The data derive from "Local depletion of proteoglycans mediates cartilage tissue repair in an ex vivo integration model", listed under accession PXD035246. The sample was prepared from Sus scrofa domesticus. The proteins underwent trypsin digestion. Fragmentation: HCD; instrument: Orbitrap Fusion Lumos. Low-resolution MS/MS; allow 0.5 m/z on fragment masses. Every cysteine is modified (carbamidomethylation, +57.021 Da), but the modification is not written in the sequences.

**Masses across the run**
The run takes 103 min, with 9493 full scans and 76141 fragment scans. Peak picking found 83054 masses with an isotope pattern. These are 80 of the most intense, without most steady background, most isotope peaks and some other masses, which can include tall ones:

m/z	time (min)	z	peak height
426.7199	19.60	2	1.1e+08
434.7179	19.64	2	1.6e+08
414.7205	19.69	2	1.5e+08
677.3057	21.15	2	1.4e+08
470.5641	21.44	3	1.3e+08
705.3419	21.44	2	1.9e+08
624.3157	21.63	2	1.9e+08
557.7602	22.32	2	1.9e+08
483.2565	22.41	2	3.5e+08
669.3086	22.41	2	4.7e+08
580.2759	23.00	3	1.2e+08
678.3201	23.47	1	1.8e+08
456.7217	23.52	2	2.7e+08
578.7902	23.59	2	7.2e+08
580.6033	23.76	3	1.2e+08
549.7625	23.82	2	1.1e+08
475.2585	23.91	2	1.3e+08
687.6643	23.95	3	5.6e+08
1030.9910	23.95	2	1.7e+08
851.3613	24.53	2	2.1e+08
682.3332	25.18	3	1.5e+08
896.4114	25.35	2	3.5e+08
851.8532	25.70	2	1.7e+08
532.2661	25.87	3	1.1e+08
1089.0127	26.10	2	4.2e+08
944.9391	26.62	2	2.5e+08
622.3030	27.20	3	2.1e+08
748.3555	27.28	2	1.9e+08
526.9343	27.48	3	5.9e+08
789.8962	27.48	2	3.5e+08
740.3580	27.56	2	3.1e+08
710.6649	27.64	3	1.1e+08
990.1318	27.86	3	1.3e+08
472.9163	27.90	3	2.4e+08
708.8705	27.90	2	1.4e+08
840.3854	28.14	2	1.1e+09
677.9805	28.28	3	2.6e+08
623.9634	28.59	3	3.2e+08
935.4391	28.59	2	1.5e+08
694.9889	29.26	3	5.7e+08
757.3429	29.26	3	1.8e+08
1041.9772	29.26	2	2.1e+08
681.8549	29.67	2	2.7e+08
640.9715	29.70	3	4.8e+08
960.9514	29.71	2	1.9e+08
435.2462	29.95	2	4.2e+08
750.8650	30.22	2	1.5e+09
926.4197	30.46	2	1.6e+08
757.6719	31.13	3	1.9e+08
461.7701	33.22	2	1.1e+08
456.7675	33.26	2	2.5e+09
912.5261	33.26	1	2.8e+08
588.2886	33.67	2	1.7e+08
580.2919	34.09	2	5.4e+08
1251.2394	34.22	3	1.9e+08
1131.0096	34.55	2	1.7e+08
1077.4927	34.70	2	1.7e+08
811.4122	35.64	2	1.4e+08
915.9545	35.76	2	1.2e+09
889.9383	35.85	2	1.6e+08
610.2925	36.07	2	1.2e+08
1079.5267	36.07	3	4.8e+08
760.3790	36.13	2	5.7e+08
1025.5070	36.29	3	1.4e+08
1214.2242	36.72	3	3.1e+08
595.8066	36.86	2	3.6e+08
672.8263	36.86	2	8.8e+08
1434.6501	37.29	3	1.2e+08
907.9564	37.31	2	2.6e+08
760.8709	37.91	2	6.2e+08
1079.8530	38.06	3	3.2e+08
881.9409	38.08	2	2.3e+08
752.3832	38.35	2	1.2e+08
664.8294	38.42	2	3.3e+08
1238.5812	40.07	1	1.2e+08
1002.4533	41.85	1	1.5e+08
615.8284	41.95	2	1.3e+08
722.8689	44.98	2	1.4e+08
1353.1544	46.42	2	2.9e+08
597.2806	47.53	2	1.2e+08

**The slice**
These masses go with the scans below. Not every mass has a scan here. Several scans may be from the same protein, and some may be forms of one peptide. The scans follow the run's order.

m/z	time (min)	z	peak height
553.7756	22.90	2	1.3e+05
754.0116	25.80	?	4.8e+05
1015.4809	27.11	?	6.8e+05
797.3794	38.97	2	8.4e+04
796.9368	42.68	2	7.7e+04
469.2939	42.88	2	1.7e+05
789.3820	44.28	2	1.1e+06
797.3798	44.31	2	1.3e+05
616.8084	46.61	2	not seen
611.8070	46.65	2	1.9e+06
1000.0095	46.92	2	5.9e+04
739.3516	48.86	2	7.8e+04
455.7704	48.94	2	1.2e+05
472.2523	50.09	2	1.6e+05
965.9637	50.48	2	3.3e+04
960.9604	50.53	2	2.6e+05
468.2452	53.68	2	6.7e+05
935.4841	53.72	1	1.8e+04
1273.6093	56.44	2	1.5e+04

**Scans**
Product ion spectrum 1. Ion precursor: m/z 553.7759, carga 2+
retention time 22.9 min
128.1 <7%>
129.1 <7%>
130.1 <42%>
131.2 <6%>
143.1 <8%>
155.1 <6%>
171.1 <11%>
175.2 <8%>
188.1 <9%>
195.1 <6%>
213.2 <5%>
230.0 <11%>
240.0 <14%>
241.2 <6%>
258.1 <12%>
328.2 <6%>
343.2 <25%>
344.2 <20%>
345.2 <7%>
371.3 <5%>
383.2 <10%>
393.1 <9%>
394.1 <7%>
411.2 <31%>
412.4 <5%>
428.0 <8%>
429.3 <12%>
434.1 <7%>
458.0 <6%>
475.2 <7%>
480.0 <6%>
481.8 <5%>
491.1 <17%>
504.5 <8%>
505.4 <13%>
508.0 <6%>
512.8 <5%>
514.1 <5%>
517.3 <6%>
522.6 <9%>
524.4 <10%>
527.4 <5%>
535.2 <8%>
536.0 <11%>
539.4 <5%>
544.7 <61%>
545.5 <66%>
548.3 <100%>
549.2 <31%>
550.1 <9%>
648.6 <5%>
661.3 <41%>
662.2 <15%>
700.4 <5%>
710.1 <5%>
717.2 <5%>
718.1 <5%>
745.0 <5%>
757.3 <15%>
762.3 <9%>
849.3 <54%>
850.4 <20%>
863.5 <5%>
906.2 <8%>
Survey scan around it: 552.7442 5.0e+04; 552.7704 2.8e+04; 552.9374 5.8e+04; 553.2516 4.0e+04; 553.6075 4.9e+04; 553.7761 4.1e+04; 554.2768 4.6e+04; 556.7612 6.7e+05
Match: QESTLGGGTTR (confidence 99%)
Peak annotations: {"175.2": "y1", "230.0": "a2", "240.0": "b2-H2O", "258.1": "b2 or y2-H2O", "428.0": "b4-H2O", "434.1": "y4", "491.1": "y5", "544.7": "p-H2O 2+", "545.5": "p-NH3 2+", "548.3": "y6", "549.2": "y6 isotope", "661.3": "y7", "662.2": "y7 isotope", "762.3": "y8", "849.3": "y9", "850.4": "y9 isotope"}

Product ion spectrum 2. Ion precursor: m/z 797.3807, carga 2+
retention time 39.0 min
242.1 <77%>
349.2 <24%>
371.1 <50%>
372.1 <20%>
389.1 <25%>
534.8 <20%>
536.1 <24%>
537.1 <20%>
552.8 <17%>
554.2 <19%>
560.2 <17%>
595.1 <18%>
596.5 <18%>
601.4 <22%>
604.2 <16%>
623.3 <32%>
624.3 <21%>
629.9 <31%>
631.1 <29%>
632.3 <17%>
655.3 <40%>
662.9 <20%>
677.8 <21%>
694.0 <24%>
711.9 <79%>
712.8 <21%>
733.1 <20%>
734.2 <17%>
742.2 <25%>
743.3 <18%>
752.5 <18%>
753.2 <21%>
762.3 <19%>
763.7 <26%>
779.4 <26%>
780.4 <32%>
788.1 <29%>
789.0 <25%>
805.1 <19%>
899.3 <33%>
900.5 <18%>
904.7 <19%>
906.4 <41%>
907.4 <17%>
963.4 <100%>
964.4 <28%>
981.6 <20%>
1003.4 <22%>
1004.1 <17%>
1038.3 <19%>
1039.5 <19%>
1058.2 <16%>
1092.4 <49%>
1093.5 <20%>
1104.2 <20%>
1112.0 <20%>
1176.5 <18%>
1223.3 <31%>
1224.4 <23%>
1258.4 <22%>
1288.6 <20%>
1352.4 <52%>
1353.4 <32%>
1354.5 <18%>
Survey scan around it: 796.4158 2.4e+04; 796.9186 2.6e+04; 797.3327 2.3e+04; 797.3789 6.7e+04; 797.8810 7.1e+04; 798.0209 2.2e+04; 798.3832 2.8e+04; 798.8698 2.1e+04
Match: LQEMEGPSVSIM(ox)EK (confidence 98%)
Peak annotations: {"242.1": "b2", "371.1": "b3", "536.1": "y4", "623.3": "y5", "788.1": "p-H2O 2+", "906.4": "y8", "907.4": "y8 isotope", "963.4": "y9", "964.4": "y9 isotope", "1092.4": "y10", "1093.5": "y10 isotope", "1223.3": "y11", "1224.4": "y11 isotope", "1352.4": "y12", "1353.4": "y12 isotope"}

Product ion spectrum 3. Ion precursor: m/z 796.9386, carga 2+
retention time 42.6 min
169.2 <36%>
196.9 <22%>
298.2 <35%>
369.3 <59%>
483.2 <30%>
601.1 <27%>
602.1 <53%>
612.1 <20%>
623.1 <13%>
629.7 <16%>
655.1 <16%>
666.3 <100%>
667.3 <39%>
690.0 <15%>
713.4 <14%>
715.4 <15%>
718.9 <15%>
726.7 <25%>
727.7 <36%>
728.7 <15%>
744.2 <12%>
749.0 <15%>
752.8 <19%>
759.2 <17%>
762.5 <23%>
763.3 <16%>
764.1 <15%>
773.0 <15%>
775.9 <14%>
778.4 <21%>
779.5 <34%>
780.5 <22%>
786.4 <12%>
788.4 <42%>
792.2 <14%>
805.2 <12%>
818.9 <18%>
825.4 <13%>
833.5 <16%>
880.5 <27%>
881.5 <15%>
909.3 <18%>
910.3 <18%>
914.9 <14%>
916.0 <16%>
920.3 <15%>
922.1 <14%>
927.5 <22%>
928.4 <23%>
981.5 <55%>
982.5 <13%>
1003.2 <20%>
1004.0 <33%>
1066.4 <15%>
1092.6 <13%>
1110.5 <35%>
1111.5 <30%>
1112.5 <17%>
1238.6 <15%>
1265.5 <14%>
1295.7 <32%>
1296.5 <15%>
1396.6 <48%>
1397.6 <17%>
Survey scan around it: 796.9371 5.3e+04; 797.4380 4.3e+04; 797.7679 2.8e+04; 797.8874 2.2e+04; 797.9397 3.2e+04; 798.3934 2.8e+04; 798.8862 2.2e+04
Match: PVTGQETTLPLSPPR (confidence 99%)
Peak annotations: {"169.2": "a2", "196.9": "b2", "298.2": "b3", "369.3": "y3", "483.2": "b5", "612.1": "b6", "666.3": "y6", "667.3": "y6 isotope", "713.4": "b7", "779.5": "y7", "780.5": "y7 isotope", "880.5": "y8", "881.5": "y8 isotope", "927.5": "b9", "981.5": "y9", "982.5": "y9 isotope", "1092.6": "y10-H2O", "1110.5": "y10", "1111.5": "y10 isotope", "1238.6": "y11", "1295.7": "y12", "1296.5": "y12 isotope", "1396.6": "y13", "1397.6": "y13 isotope"}

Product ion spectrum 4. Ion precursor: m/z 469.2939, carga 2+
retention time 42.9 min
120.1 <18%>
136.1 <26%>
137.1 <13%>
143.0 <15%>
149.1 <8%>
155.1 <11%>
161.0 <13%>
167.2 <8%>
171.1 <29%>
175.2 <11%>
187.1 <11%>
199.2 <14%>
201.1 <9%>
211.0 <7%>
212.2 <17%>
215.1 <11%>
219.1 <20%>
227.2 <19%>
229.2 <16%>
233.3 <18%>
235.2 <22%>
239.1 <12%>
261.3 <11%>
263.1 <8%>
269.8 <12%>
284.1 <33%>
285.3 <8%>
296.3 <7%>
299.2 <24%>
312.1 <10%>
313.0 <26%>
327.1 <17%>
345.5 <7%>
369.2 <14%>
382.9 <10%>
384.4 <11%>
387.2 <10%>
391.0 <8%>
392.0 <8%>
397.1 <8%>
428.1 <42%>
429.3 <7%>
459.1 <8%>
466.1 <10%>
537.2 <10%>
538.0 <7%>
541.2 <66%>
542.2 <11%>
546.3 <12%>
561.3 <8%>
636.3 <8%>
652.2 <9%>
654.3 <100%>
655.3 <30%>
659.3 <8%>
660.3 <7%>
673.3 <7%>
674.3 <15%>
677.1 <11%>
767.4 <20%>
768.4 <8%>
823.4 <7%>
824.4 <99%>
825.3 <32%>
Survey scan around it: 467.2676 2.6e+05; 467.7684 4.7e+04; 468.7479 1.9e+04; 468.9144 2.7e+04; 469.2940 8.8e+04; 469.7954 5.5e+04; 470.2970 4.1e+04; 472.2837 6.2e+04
Match: IGILITDGK(+8) (confidence 99%)
Peak annotations: {"143.0": "a2", "155.1": "y1", "171.1": "b2", "212.2": "y2", "284.1": "b3", "327.1": "y3", "369.2": "a4", "384.4": "y7 2+", "397.1": "b4", "428.1": "y4", "541.2": "y5", "542.2": "y5 isotope", "636.3": "y6-H2O", "654.3": "y6", "655.3": "y6 isotope", "767.4": "y7", "768.4": "y7 isotope", "824.4": "y8", "825.3": "y8 isotope"}

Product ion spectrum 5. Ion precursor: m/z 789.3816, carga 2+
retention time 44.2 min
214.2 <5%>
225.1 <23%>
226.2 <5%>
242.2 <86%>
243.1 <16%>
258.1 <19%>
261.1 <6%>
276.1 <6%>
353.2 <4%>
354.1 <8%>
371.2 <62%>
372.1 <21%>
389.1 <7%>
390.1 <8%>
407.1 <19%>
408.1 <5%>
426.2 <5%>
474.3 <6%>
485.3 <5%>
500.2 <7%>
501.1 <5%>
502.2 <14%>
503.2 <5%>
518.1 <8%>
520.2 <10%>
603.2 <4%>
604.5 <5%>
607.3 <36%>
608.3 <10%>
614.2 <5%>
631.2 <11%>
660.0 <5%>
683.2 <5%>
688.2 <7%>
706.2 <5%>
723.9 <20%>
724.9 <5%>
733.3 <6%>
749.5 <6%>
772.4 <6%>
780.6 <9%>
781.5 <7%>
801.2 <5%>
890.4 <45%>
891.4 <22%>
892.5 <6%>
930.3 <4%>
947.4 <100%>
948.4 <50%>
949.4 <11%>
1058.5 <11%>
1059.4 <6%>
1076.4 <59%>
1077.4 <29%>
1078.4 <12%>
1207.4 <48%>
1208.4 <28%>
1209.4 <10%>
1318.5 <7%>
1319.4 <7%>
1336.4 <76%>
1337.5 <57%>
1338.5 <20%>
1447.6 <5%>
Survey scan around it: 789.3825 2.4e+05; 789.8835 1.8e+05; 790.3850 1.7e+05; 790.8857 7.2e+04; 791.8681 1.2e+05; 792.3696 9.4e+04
Against scan 2, the neutral mass is about 16.00 Da lighter. The peaks in common include that scan's b2 and b3. Shifted by that mass: scan 2's y4 to 520.2, y5 to 607.3, y8 to 890.4, y9 to 947.4, y10 to 1076.4.
Match: LQEMEGPSVSIMEK (confidence 99%)
Peak annotations: {"214.2": "a2", "225.1": "b2-NH3", "242.2": "b2", "258.1": "y2-H2O", "276.1": "y2", "353.2": "b3-H2O", "354.1": "b3-NH3", "371.2": "b3", "372.1": "b3 isotope", "389.1": "y3-H2O", "390.1": "y3-NH3", "407.1": "y3", "408.1": "y3 isotope", "485.3": "b4-NH3", "502.2": "b4", "520.2": "y4", "603.2": "a5", "604.5": "y11 2+", "607.3": "y5", "608.3": "y5 isotope", "614.2": "b5-NH3", "631.2": "b5", "688.2": "b6", "706.2": "y6", "723.9": "y13-H2O 2+", "780.6": "p-H2O 2+", "890.4": "y8", "891.4": "y8 isotope", "930.3": "y9-NH3", "947.4": "y9", "948.4": "y9 isotope", "1058.5": "b10", "1076.4": "y10", "1077.4": "y10 isotope", "1207.4": "y11", "1208.4": "y11 isotope", "1318.5": "y12-H2O", "1336.4": "y12", "1337.5": "y12 isotope", "1447.6": "y13-NH3"}

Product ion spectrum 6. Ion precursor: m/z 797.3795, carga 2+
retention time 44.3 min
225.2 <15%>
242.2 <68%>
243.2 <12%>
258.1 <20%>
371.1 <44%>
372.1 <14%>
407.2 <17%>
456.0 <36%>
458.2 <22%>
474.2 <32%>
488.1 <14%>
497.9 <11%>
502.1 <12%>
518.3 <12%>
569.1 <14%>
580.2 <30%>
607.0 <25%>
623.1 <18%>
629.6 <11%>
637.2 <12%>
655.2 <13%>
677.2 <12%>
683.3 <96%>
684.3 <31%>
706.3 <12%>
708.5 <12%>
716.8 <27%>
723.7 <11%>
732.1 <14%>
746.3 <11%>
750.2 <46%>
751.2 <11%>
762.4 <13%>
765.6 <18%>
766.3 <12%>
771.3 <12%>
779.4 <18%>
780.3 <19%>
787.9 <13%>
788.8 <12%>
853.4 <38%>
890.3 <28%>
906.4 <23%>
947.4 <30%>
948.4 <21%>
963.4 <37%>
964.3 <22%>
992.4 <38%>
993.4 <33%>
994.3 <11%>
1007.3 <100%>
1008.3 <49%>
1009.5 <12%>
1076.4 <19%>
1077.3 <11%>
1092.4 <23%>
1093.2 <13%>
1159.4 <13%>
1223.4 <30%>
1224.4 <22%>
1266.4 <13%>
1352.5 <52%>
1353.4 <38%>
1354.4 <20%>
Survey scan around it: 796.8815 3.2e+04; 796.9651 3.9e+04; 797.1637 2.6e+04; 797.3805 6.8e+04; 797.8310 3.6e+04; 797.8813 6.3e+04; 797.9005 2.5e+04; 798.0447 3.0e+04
Same precursor as scan 2, but 5 min later. A modification may sit on another residue here, which would move the fragments between the two sites. The peaks in common include that scan's b2, b3, y11 and y12.
Match: LQEM(ox)EGPSVSIMEK (confidence 85%); alternatively LQEMEGPSVSIM(ox)EK (confidence 15%)
Peak annotations (best match): {"225.2": "b2-NH3", "242.2": "b2", "258.1": "y2-H2O", "371.1": "b3", "372.1": "b3 isotope", "407.2": "y3", "474.2": "y9 2+", "502.1": "y4-H2O", "518.3": "b4", "706.3": "y6", "890.3": "y8", "947.4": "y9", "948.4": "y9 isotope", "1076.4": "y10", "1077.3": "y10 isotope", "1159.4": "a11", "1223.4": "y11", "1224.4": "y11 isotope", "1352.5": "y12", "1353.4": "y12 isotope"}

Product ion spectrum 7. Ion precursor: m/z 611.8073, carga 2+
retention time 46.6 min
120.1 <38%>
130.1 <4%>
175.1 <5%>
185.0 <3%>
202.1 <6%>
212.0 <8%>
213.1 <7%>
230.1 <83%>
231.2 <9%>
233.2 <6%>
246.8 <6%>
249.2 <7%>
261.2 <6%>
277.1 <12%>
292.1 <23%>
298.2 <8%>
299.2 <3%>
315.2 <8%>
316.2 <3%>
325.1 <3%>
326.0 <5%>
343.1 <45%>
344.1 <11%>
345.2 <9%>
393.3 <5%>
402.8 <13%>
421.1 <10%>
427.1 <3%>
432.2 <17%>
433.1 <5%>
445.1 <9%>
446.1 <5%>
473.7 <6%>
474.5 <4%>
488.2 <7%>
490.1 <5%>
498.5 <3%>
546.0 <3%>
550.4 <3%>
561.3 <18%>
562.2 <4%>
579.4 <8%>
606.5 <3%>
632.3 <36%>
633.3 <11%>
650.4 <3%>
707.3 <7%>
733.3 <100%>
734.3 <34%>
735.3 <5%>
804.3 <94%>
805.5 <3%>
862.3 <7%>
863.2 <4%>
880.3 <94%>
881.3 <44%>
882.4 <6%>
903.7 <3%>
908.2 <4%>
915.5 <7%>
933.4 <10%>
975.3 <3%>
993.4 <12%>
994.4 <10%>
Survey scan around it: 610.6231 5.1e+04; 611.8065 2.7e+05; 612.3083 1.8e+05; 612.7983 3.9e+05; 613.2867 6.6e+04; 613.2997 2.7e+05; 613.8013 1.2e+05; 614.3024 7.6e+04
Match: DNLFTAESGIR (confidence 99%)
Peak annotations: {"120.1": "Imm-F", "175.1": "y1", "202.1": "a2", "212.0": "b2-H2O", "230.1": "b2", "315.2": "a3", "325.1": "b3-H2O", "326.0": "b3-NH3", "343.1": "b3", "345.2": "y3", "432.2": "y4", "433.1": "y4 isotope", "490.1": "b4", "561.3": "y5", "562.2": "y5 isotope", "632.3": "y6", "633.3": "y6 isotope", "733.3": "y7", "734.3": "y7 isotope", "862.3": "y8-H2O", "863.2": "y8-H2O isotope", "880.3": "y8", "881.3": "y8 isotope", "993.4": "y9"}

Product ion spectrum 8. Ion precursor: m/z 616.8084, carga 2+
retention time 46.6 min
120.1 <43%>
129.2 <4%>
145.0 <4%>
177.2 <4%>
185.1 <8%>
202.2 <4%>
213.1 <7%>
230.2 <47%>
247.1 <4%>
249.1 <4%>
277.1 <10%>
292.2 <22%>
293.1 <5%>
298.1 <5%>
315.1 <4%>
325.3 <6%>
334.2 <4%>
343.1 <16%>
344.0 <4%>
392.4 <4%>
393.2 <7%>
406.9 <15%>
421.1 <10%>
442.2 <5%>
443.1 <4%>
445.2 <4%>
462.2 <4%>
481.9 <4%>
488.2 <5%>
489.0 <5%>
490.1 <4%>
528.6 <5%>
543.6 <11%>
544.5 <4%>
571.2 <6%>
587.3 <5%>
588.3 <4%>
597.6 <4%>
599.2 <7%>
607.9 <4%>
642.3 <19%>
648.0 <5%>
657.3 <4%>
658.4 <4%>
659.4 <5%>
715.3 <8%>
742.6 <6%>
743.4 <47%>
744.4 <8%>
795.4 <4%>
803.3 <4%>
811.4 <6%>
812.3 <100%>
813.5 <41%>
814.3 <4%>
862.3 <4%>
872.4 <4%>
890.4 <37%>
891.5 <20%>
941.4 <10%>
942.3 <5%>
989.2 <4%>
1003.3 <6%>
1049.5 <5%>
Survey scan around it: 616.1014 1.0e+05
Relative to scan 7, the neutral mass is about 10.00 Da heavier. Shared peaks include scan 7's b2 and b3. Shifted by that mass: that scan's y1 to 185.1, y4 to 442.2, y6 to 642.3, y7 to 743.4, y8 to 890.4.
Match: DNLFTAESGIR(+10) (confidence 99%)
Peak annotations: {"120.1": "Imm-F", "185.1": "y1", "213.1": "b2-NH3", "230.2": "b2", "277.1": "y5-H2O 2+", "298.1": "y2", "315.1": "a3", "343.1": "b3", "442.2": "y4", "462.2": "a4", "642.3": "y6", "743.4": "y7", "744.4": "y7 isotope", "872.4": "y8-H2O", "890.4": "y8", "891.5": "y8 isotope"}

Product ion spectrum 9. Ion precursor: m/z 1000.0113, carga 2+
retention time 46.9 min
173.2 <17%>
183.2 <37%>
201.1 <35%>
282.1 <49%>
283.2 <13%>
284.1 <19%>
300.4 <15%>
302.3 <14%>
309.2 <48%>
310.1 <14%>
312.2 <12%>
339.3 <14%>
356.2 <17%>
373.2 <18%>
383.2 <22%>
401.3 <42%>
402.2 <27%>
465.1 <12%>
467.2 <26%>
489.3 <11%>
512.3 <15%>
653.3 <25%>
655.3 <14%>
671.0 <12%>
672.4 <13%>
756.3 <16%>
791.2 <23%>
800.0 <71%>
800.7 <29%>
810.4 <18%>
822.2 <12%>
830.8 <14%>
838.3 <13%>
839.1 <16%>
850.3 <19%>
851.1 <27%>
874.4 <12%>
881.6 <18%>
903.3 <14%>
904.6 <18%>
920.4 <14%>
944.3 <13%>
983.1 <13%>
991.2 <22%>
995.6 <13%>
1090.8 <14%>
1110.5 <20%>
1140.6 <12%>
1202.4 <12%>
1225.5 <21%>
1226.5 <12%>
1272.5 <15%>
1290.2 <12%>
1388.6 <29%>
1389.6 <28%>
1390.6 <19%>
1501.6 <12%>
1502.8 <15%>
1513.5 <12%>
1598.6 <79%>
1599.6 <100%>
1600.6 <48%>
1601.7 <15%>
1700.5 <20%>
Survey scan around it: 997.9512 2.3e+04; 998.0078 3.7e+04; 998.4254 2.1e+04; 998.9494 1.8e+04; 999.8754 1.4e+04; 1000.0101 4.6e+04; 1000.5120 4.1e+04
Match: VTVTPIYDDGEGVSVSAPGK(+8) (confidence 99%)
Peak annotations: {"173.2": "a2", "201.1": "b2", "282.1": "b3-H2O", "309.2": "y3", "373.2": "a4", "383.2": "b4-H2O", "401.3": "b4", "467.2": "y5", "653.3": "y7", "756.3": "b7-H2O", "800.0": "y16 2+", "850.3": "y17 2+", "920.4": "y10-H2O", "991.2": "p-H2O 2+", "995.6": "y11", "1110.5": "y12", "1225.5": "y13", "1226.5": "y13 isotope", "1388.6": "y14", "1389.6": "y14 isotope", "1501.6": "y15", "1598.6": "y16"}

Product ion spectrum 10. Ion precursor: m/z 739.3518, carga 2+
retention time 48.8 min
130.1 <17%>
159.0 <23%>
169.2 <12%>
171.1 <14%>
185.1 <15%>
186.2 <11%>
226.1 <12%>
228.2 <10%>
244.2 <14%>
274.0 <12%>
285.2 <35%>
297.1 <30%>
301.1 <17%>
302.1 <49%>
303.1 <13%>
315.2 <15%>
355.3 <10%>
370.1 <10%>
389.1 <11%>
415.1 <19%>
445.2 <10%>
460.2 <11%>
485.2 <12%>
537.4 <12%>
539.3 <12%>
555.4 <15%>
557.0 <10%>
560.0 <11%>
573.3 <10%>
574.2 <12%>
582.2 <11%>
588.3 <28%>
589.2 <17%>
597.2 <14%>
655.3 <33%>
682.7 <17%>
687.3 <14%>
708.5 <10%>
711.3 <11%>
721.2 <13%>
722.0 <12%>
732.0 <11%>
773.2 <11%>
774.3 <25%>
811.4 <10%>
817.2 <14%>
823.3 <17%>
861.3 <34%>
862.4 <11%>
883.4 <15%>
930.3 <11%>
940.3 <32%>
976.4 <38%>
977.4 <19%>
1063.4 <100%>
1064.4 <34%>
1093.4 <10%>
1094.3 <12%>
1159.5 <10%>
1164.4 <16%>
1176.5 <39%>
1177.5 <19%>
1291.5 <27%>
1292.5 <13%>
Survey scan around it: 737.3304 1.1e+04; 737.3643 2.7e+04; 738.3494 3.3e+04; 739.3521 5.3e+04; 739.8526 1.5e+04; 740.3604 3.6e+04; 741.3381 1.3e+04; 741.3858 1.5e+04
Match: WDISDSSVQQFR(+10) (confidence 99%)
Peak annotations: {"185.1": "y1", "274.0": "a2", "302.1": "b2", "415.1": "b3", "460.2": "y3", "588.3": "y4", "687.3": "y5", "773.2": "b7-H2O", "774.3": "y6", "861.3": "y7", "862.4": "y7 isotope", "976.4": "y8", "977.4": "y8 isotope", "1063.4": "y9", "1064.4": "y9 isotope", "1159.5": "y10-NH3", "1176.5": "y10", "1177.5": "y10 isotope", "1291.5": "y11", "1292.5": "y11 isotope"}

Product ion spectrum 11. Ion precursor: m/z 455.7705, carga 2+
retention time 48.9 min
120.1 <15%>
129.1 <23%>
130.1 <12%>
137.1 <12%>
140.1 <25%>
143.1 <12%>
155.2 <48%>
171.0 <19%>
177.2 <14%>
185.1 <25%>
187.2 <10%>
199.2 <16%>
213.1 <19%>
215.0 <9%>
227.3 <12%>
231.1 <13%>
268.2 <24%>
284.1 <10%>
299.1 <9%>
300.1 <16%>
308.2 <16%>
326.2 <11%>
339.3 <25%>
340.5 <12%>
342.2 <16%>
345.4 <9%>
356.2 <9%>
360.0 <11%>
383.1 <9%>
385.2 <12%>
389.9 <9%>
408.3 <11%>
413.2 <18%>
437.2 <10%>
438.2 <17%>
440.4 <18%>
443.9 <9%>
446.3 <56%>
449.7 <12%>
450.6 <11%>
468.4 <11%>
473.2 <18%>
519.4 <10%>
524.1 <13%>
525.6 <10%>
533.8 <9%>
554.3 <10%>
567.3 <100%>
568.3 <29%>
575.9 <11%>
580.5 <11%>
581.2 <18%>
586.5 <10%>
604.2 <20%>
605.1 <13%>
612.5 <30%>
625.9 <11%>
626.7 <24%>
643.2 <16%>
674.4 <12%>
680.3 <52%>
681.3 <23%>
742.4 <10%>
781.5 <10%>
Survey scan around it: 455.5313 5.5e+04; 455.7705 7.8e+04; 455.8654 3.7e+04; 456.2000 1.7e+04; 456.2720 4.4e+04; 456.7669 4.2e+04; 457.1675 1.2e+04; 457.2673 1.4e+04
Match: ETLLDAIK(+8) (confidence 99%)
Peak annotations: {"137.1": "y1-H2O", "155.2": "y1", "213.1": "b2-H2O", "231.1": "b2", "268.2": "y2", "326.2": "b3-H2O", "339.3": "y3", "446.3": "p-H2O 2+", "554.3": "b5-H2O", "567.3": "y5", "568.3": "y5 isotope", "643.2": "b6", "680.3": "y6", "681.3": "y6 isotope", "781.5": "y7"}

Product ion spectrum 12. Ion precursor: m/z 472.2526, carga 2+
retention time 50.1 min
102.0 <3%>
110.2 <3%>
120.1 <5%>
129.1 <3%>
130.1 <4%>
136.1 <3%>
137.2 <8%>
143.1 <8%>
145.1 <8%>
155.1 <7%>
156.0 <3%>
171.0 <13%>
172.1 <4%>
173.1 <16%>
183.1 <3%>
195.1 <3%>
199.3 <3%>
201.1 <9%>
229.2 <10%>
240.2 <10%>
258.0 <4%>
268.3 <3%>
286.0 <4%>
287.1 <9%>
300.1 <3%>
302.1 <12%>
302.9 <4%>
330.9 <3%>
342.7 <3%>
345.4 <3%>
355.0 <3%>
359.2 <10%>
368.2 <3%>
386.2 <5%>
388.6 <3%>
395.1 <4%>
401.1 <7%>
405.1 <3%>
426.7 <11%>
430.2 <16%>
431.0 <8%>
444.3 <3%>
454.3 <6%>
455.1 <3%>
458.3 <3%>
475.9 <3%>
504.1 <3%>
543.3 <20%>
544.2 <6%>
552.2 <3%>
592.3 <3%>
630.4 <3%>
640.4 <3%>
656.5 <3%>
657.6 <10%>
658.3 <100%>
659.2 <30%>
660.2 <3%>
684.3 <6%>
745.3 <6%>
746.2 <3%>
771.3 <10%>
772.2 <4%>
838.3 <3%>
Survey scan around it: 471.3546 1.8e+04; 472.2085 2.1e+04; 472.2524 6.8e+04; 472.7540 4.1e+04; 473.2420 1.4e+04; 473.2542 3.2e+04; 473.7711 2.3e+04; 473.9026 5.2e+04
Match: DGIDLAGFK(+8) (confidence 99%)
Peak annotations: {"120.1": "Imm-F", "137.2": "y1-H2O", "145.1": "a2", "173.1": "b2", "258.0": "a3", "302.1": "y2", "359.2": "y3", "401.1": "b4", "430.2": "y4", "543.3": "y5", "544.2": "y5 isotope", "640.4": "y6-H2O", "658.3": "y6", "659.2": "y6 isotope", "771.3": "y7 or b8-H2O"}

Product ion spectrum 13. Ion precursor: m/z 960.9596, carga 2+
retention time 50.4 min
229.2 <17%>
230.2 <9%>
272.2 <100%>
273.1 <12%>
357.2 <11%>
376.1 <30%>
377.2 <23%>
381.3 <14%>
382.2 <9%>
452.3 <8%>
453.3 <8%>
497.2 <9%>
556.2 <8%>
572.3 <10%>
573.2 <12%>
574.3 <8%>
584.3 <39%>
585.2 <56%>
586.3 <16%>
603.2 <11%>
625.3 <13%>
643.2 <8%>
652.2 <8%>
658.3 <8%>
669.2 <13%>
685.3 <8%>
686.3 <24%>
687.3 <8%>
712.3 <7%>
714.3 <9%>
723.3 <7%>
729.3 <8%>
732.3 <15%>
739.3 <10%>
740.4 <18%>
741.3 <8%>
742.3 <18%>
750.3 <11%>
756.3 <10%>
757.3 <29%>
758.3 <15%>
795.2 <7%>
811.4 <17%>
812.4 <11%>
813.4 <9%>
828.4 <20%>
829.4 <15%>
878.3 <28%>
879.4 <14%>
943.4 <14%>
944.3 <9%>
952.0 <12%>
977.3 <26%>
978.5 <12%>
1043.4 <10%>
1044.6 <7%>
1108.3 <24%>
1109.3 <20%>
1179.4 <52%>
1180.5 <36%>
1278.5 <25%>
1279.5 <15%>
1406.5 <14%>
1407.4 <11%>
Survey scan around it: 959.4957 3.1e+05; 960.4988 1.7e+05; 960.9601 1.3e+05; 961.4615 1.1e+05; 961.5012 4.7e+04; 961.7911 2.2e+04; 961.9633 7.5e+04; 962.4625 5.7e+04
Match: IGADGTQVAMVQFTDDPR (confidence 99%)
Peak annotations: {"272.2": "y2", "497.2": "b6-H2O", "585.2": "y5-H2O", "586.3": "y5-H2O isotope", "603.2": "y5", "625.3": "b7-H2O", "643.2": "b7", "714.3": "a8", "742.3": "b8", "750.3": "y6", "795.2": "b9-H2O", "878.3": "y7", "879.4": "y7 isotope", "952.0": "p-H2O 2+", "977.3": "y8", "978.5": "y8 isotope", "1043.4": "b11", "1108.3": "y9", "1109.3": "y9 isotope", "1179.4": "y10", "1180.5": "y10 isotope", "1278.5": "y11", "1279.5": "y11 isotope", "1406.5": "y12", "1407.4": "y12 isotope"}

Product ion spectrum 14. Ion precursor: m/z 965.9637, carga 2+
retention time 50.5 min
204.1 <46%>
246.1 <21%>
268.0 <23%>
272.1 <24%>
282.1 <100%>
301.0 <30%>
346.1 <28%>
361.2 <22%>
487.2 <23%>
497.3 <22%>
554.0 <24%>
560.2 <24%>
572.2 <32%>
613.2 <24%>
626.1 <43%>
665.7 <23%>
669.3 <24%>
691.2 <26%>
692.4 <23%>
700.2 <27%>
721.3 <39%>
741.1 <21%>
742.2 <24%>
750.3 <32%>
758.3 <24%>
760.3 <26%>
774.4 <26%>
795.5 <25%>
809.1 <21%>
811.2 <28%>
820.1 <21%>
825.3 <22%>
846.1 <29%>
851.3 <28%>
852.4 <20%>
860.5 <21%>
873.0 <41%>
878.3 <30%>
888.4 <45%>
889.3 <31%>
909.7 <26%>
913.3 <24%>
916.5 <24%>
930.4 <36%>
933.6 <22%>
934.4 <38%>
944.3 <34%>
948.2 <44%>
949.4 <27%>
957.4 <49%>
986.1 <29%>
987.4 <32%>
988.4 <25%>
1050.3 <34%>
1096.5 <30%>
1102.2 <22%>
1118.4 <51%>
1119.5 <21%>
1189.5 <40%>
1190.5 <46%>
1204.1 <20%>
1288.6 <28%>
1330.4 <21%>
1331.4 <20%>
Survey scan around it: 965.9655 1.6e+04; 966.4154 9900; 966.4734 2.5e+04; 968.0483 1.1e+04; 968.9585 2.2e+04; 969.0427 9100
Relative to scan 13, the neutral mass is about 10.01 Da heavier. Moved by the same mass: that scan's y2 to 282.1, y5 to 613.2, y6 to 760.3, y7 to 888.4, y8 to 987.4.
Match: IGADGTQVAMVQFTDDPR(+10) (confidence 99%)
Peak annotations: {"282.1": "y2", "487.2": "a6", "613.2": "y5", "626.1": "b7-NH3", "742.2": "b8 or y6-H2O", "760.3": "y6", "888.4": "y7", "889.3": "y7 isotope", "944.3": "b10", "957.4": "p-H2O 2+", "987.4": "y8", "988.4": "y8 isotope", "1118.4": "y9", "1119.5": "y9 isotope", "1189.5": "y10", "1288.6": "y11"}

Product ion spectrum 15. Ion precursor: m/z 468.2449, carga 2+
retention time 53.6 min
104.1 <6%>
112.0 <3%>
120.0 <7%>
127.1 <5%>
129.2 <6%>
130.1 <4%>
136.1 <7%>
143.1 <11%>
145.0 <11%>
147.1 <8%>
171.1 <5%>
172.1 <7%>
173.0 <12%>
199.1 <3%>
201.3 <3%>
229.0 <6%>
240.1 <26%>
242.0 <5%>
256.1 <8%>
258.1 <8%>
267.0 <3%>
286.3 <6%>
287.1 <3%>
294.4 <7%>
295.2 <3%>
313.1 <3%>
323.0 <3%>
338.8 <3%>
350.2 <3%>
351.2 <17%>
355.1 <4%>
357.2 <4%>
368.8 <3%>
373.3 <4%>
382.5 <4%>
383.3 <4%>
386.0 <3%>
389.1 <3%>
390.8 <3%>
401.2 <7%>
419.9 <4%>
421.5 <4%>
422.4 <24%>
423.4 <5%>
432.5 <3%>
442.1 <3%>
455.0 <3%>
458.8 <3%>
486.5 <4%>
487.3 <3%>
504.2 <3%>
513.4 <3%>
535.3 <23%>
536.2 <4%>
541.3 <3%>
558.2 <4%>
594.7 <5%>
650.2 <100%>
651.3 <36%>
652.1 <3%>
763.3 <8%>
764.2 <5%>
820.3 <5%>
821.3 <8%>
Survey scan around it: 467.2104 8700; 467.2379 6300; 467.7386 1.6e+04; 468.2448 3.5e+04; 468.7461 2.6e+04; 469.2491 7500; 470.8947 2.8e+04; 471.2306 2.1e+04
Compared with scan 12, this peptide measures about 8.02 Da lighter. Shared peaks include scan 12's b2 and b4. Moved by the same mass: scan 12's y3 to 351.2, y4 to 422.4, y5 to 535.3, y6 to 650.2.
Match: DGIDLAGFK (confidence 99%)
Peak annotations: {"120.0": "Imm-F", "129.2": "y1-H2O", "145.0": "a2", "147.1": "y1", "173.0": "b2", "258.1": "a3", "286.3": "b3", "351.2": "y3", "401.2": "b4", "422.4": "y4", "423.4": "y4 isotope", "535.3": "y5", "536.2": "y5 isotope", "650.2": "y6", "651.3": "y6 isotope"}

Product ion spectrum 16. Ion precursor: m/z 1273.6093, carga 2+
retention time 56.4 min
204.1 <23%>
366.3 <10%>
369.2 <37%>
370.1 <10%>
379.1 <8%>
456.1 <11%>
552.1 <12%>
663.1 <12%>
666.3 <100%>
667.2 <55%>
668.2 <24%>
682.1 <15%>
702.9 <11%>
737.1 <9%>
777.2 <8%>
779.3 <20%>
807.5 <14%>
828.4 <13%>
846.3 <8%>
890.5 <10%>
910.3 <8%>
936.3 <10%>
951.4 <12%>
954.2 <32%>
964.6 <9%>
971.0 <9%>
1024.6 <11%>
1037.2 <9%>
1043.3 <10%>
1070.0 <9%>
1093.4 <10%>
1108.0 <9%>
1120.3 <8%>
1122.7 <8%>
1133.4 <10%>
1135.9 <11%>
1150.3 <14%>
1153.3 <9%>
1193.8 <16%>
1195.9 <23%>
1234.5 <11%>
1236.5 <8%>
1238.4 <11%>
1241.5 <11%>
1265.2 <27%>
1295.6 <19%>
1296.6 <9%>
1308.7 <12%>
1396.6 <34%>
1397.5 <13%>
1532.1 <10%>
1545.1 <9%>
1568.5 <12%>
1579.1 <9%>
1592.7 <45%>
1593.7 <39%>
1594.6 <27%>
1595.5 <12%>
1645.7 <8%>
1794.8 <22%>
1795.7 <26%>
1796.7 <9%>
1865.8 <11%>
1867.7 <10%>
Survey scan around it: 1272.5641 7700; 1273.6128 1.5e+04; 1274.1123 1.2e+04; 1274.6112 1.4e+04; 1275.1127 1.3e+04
Against scan 3, this peptide measures about 953.34 Da heavier. Recurring here: scan 3's y3, y6, y7, y12 and y13. Moved by the same mass: that scan's b2 to 1150.3 (b11 here).
Match: AM(ox)FGEEASDPVTGQETTLPLSPPR (confidence 99%)
Peak annotations: {"369.2": "y3", "370.1": "y3 isotope", "456.1": "y4", "552.1": "b5", "663.1": "b6-H2O", "666.3": "y6", "667.2": "y6 isotope", "779.3": "y7", "936.3": "b9-H2O", "954.2": "b9", "1093.4": "y10-NH3", "1133.4": "b11-NH3", "1150.3": "b11", "1238.4": "y11 or y23 2+", "1295.6": "y12", "1296.6": "y12 isotope", "1396.6": "y13", "1397.5": "y13 isotope", "1592.7": "y15", "1593.7": "y15 isotope", "1794.8": "y17", "1795.7": "y17 isotope", "1865.8": "y18"}

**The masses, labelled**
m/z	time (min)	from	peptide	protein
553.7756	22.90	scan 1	QESTLGGGTTR	Collagen alpha-1(XIV) chain (A0A480LFD9)
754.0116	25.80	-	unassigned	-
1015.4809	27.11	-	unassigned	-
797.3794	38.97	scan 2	LQEMEGPSVSIM(ox)EK	Collagen alpha-1(XIV) chain (A0A480LFD9)
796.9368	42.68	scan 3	PVTGQETTLPLSPPR	Collagen alpha-1(XIV) chain (A0A480LFD9)
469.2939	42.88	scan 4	IGILITDGK(+8)	Collagen alpha-1(XIV) chain (A0A480LFD9)
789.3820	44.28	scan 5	LQEMEGPSVSIMEK	Collagen alpha-1(XIV) chain (A0A480LFD9)
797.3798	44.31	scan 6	LQEM(ox)EGPSVSIMEK (site uncertain)	Collagen alpha-1(XIV) chain (A0A480LFD9)
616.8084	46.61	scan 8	DNLFTAESGIR(+10)	Collagen alpha-1(XIV) chain (A0A480LFD9)
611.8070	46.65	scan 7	DNLFTAESGIR	Collagen alpha-1(XIV) chain (A0A480LFD9)
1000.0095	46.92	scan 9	VTVTPIYDDGEGVSVSAPGK(+8)	Collagen alpha-1(XIV) chain (A0A480LFD9)
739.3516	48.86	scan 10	WDISDSSVQQFR(+10)	Collagen alpha-1(XIV) chain (A0A480LFD9)
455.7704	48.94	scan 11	ETLLDAIK(+8)	Collagen alpha-1(XIV) chain (A0A480LFD9)
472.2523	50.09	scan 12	DGIDLAGFK(+8)	Collagen alpha-1(XIV) chain (A0A480LFD9)
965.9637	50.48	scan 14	IGADGTQVAMVQFTDDPR(+10)	Collagen alpha-1(XIV) chain (A0A480LFD9)
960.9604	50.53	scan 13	IGADGTQVAMVQFTDDPR	Collagen alpha-1(XIV) chain (A0A480LFD9)
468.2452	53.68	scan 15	DGIDLAGFK	Collagen alpha-1(XIV) chain (A0A480LFD9)
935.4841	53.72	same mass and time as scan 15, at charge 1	DGIDLAGFK	Collagen alpha-1(XIV) chain (A0A480LFD9)
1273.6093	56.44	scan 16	AM(ox)FGEEASDPVTGQETTLPLSPPR	Collagen alpha-1(XIV) chain (A0A480LFD9)

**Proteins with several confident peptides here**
- Scans 1, 2, 3, 4, 5, 6, 7, 8, 9, 10, 11, 12, 13, 14, 15 and 16: 11 peptides of Collagen alpha-1(XIV) chain (A0A480LFD9). These scans cover residues 281-289, 535-558, 774-785, 825-844, 980-990, 1010-1023, 1084-1101, 1113-1120, 1140-1150 and 1242-1250 of its 1799 residues.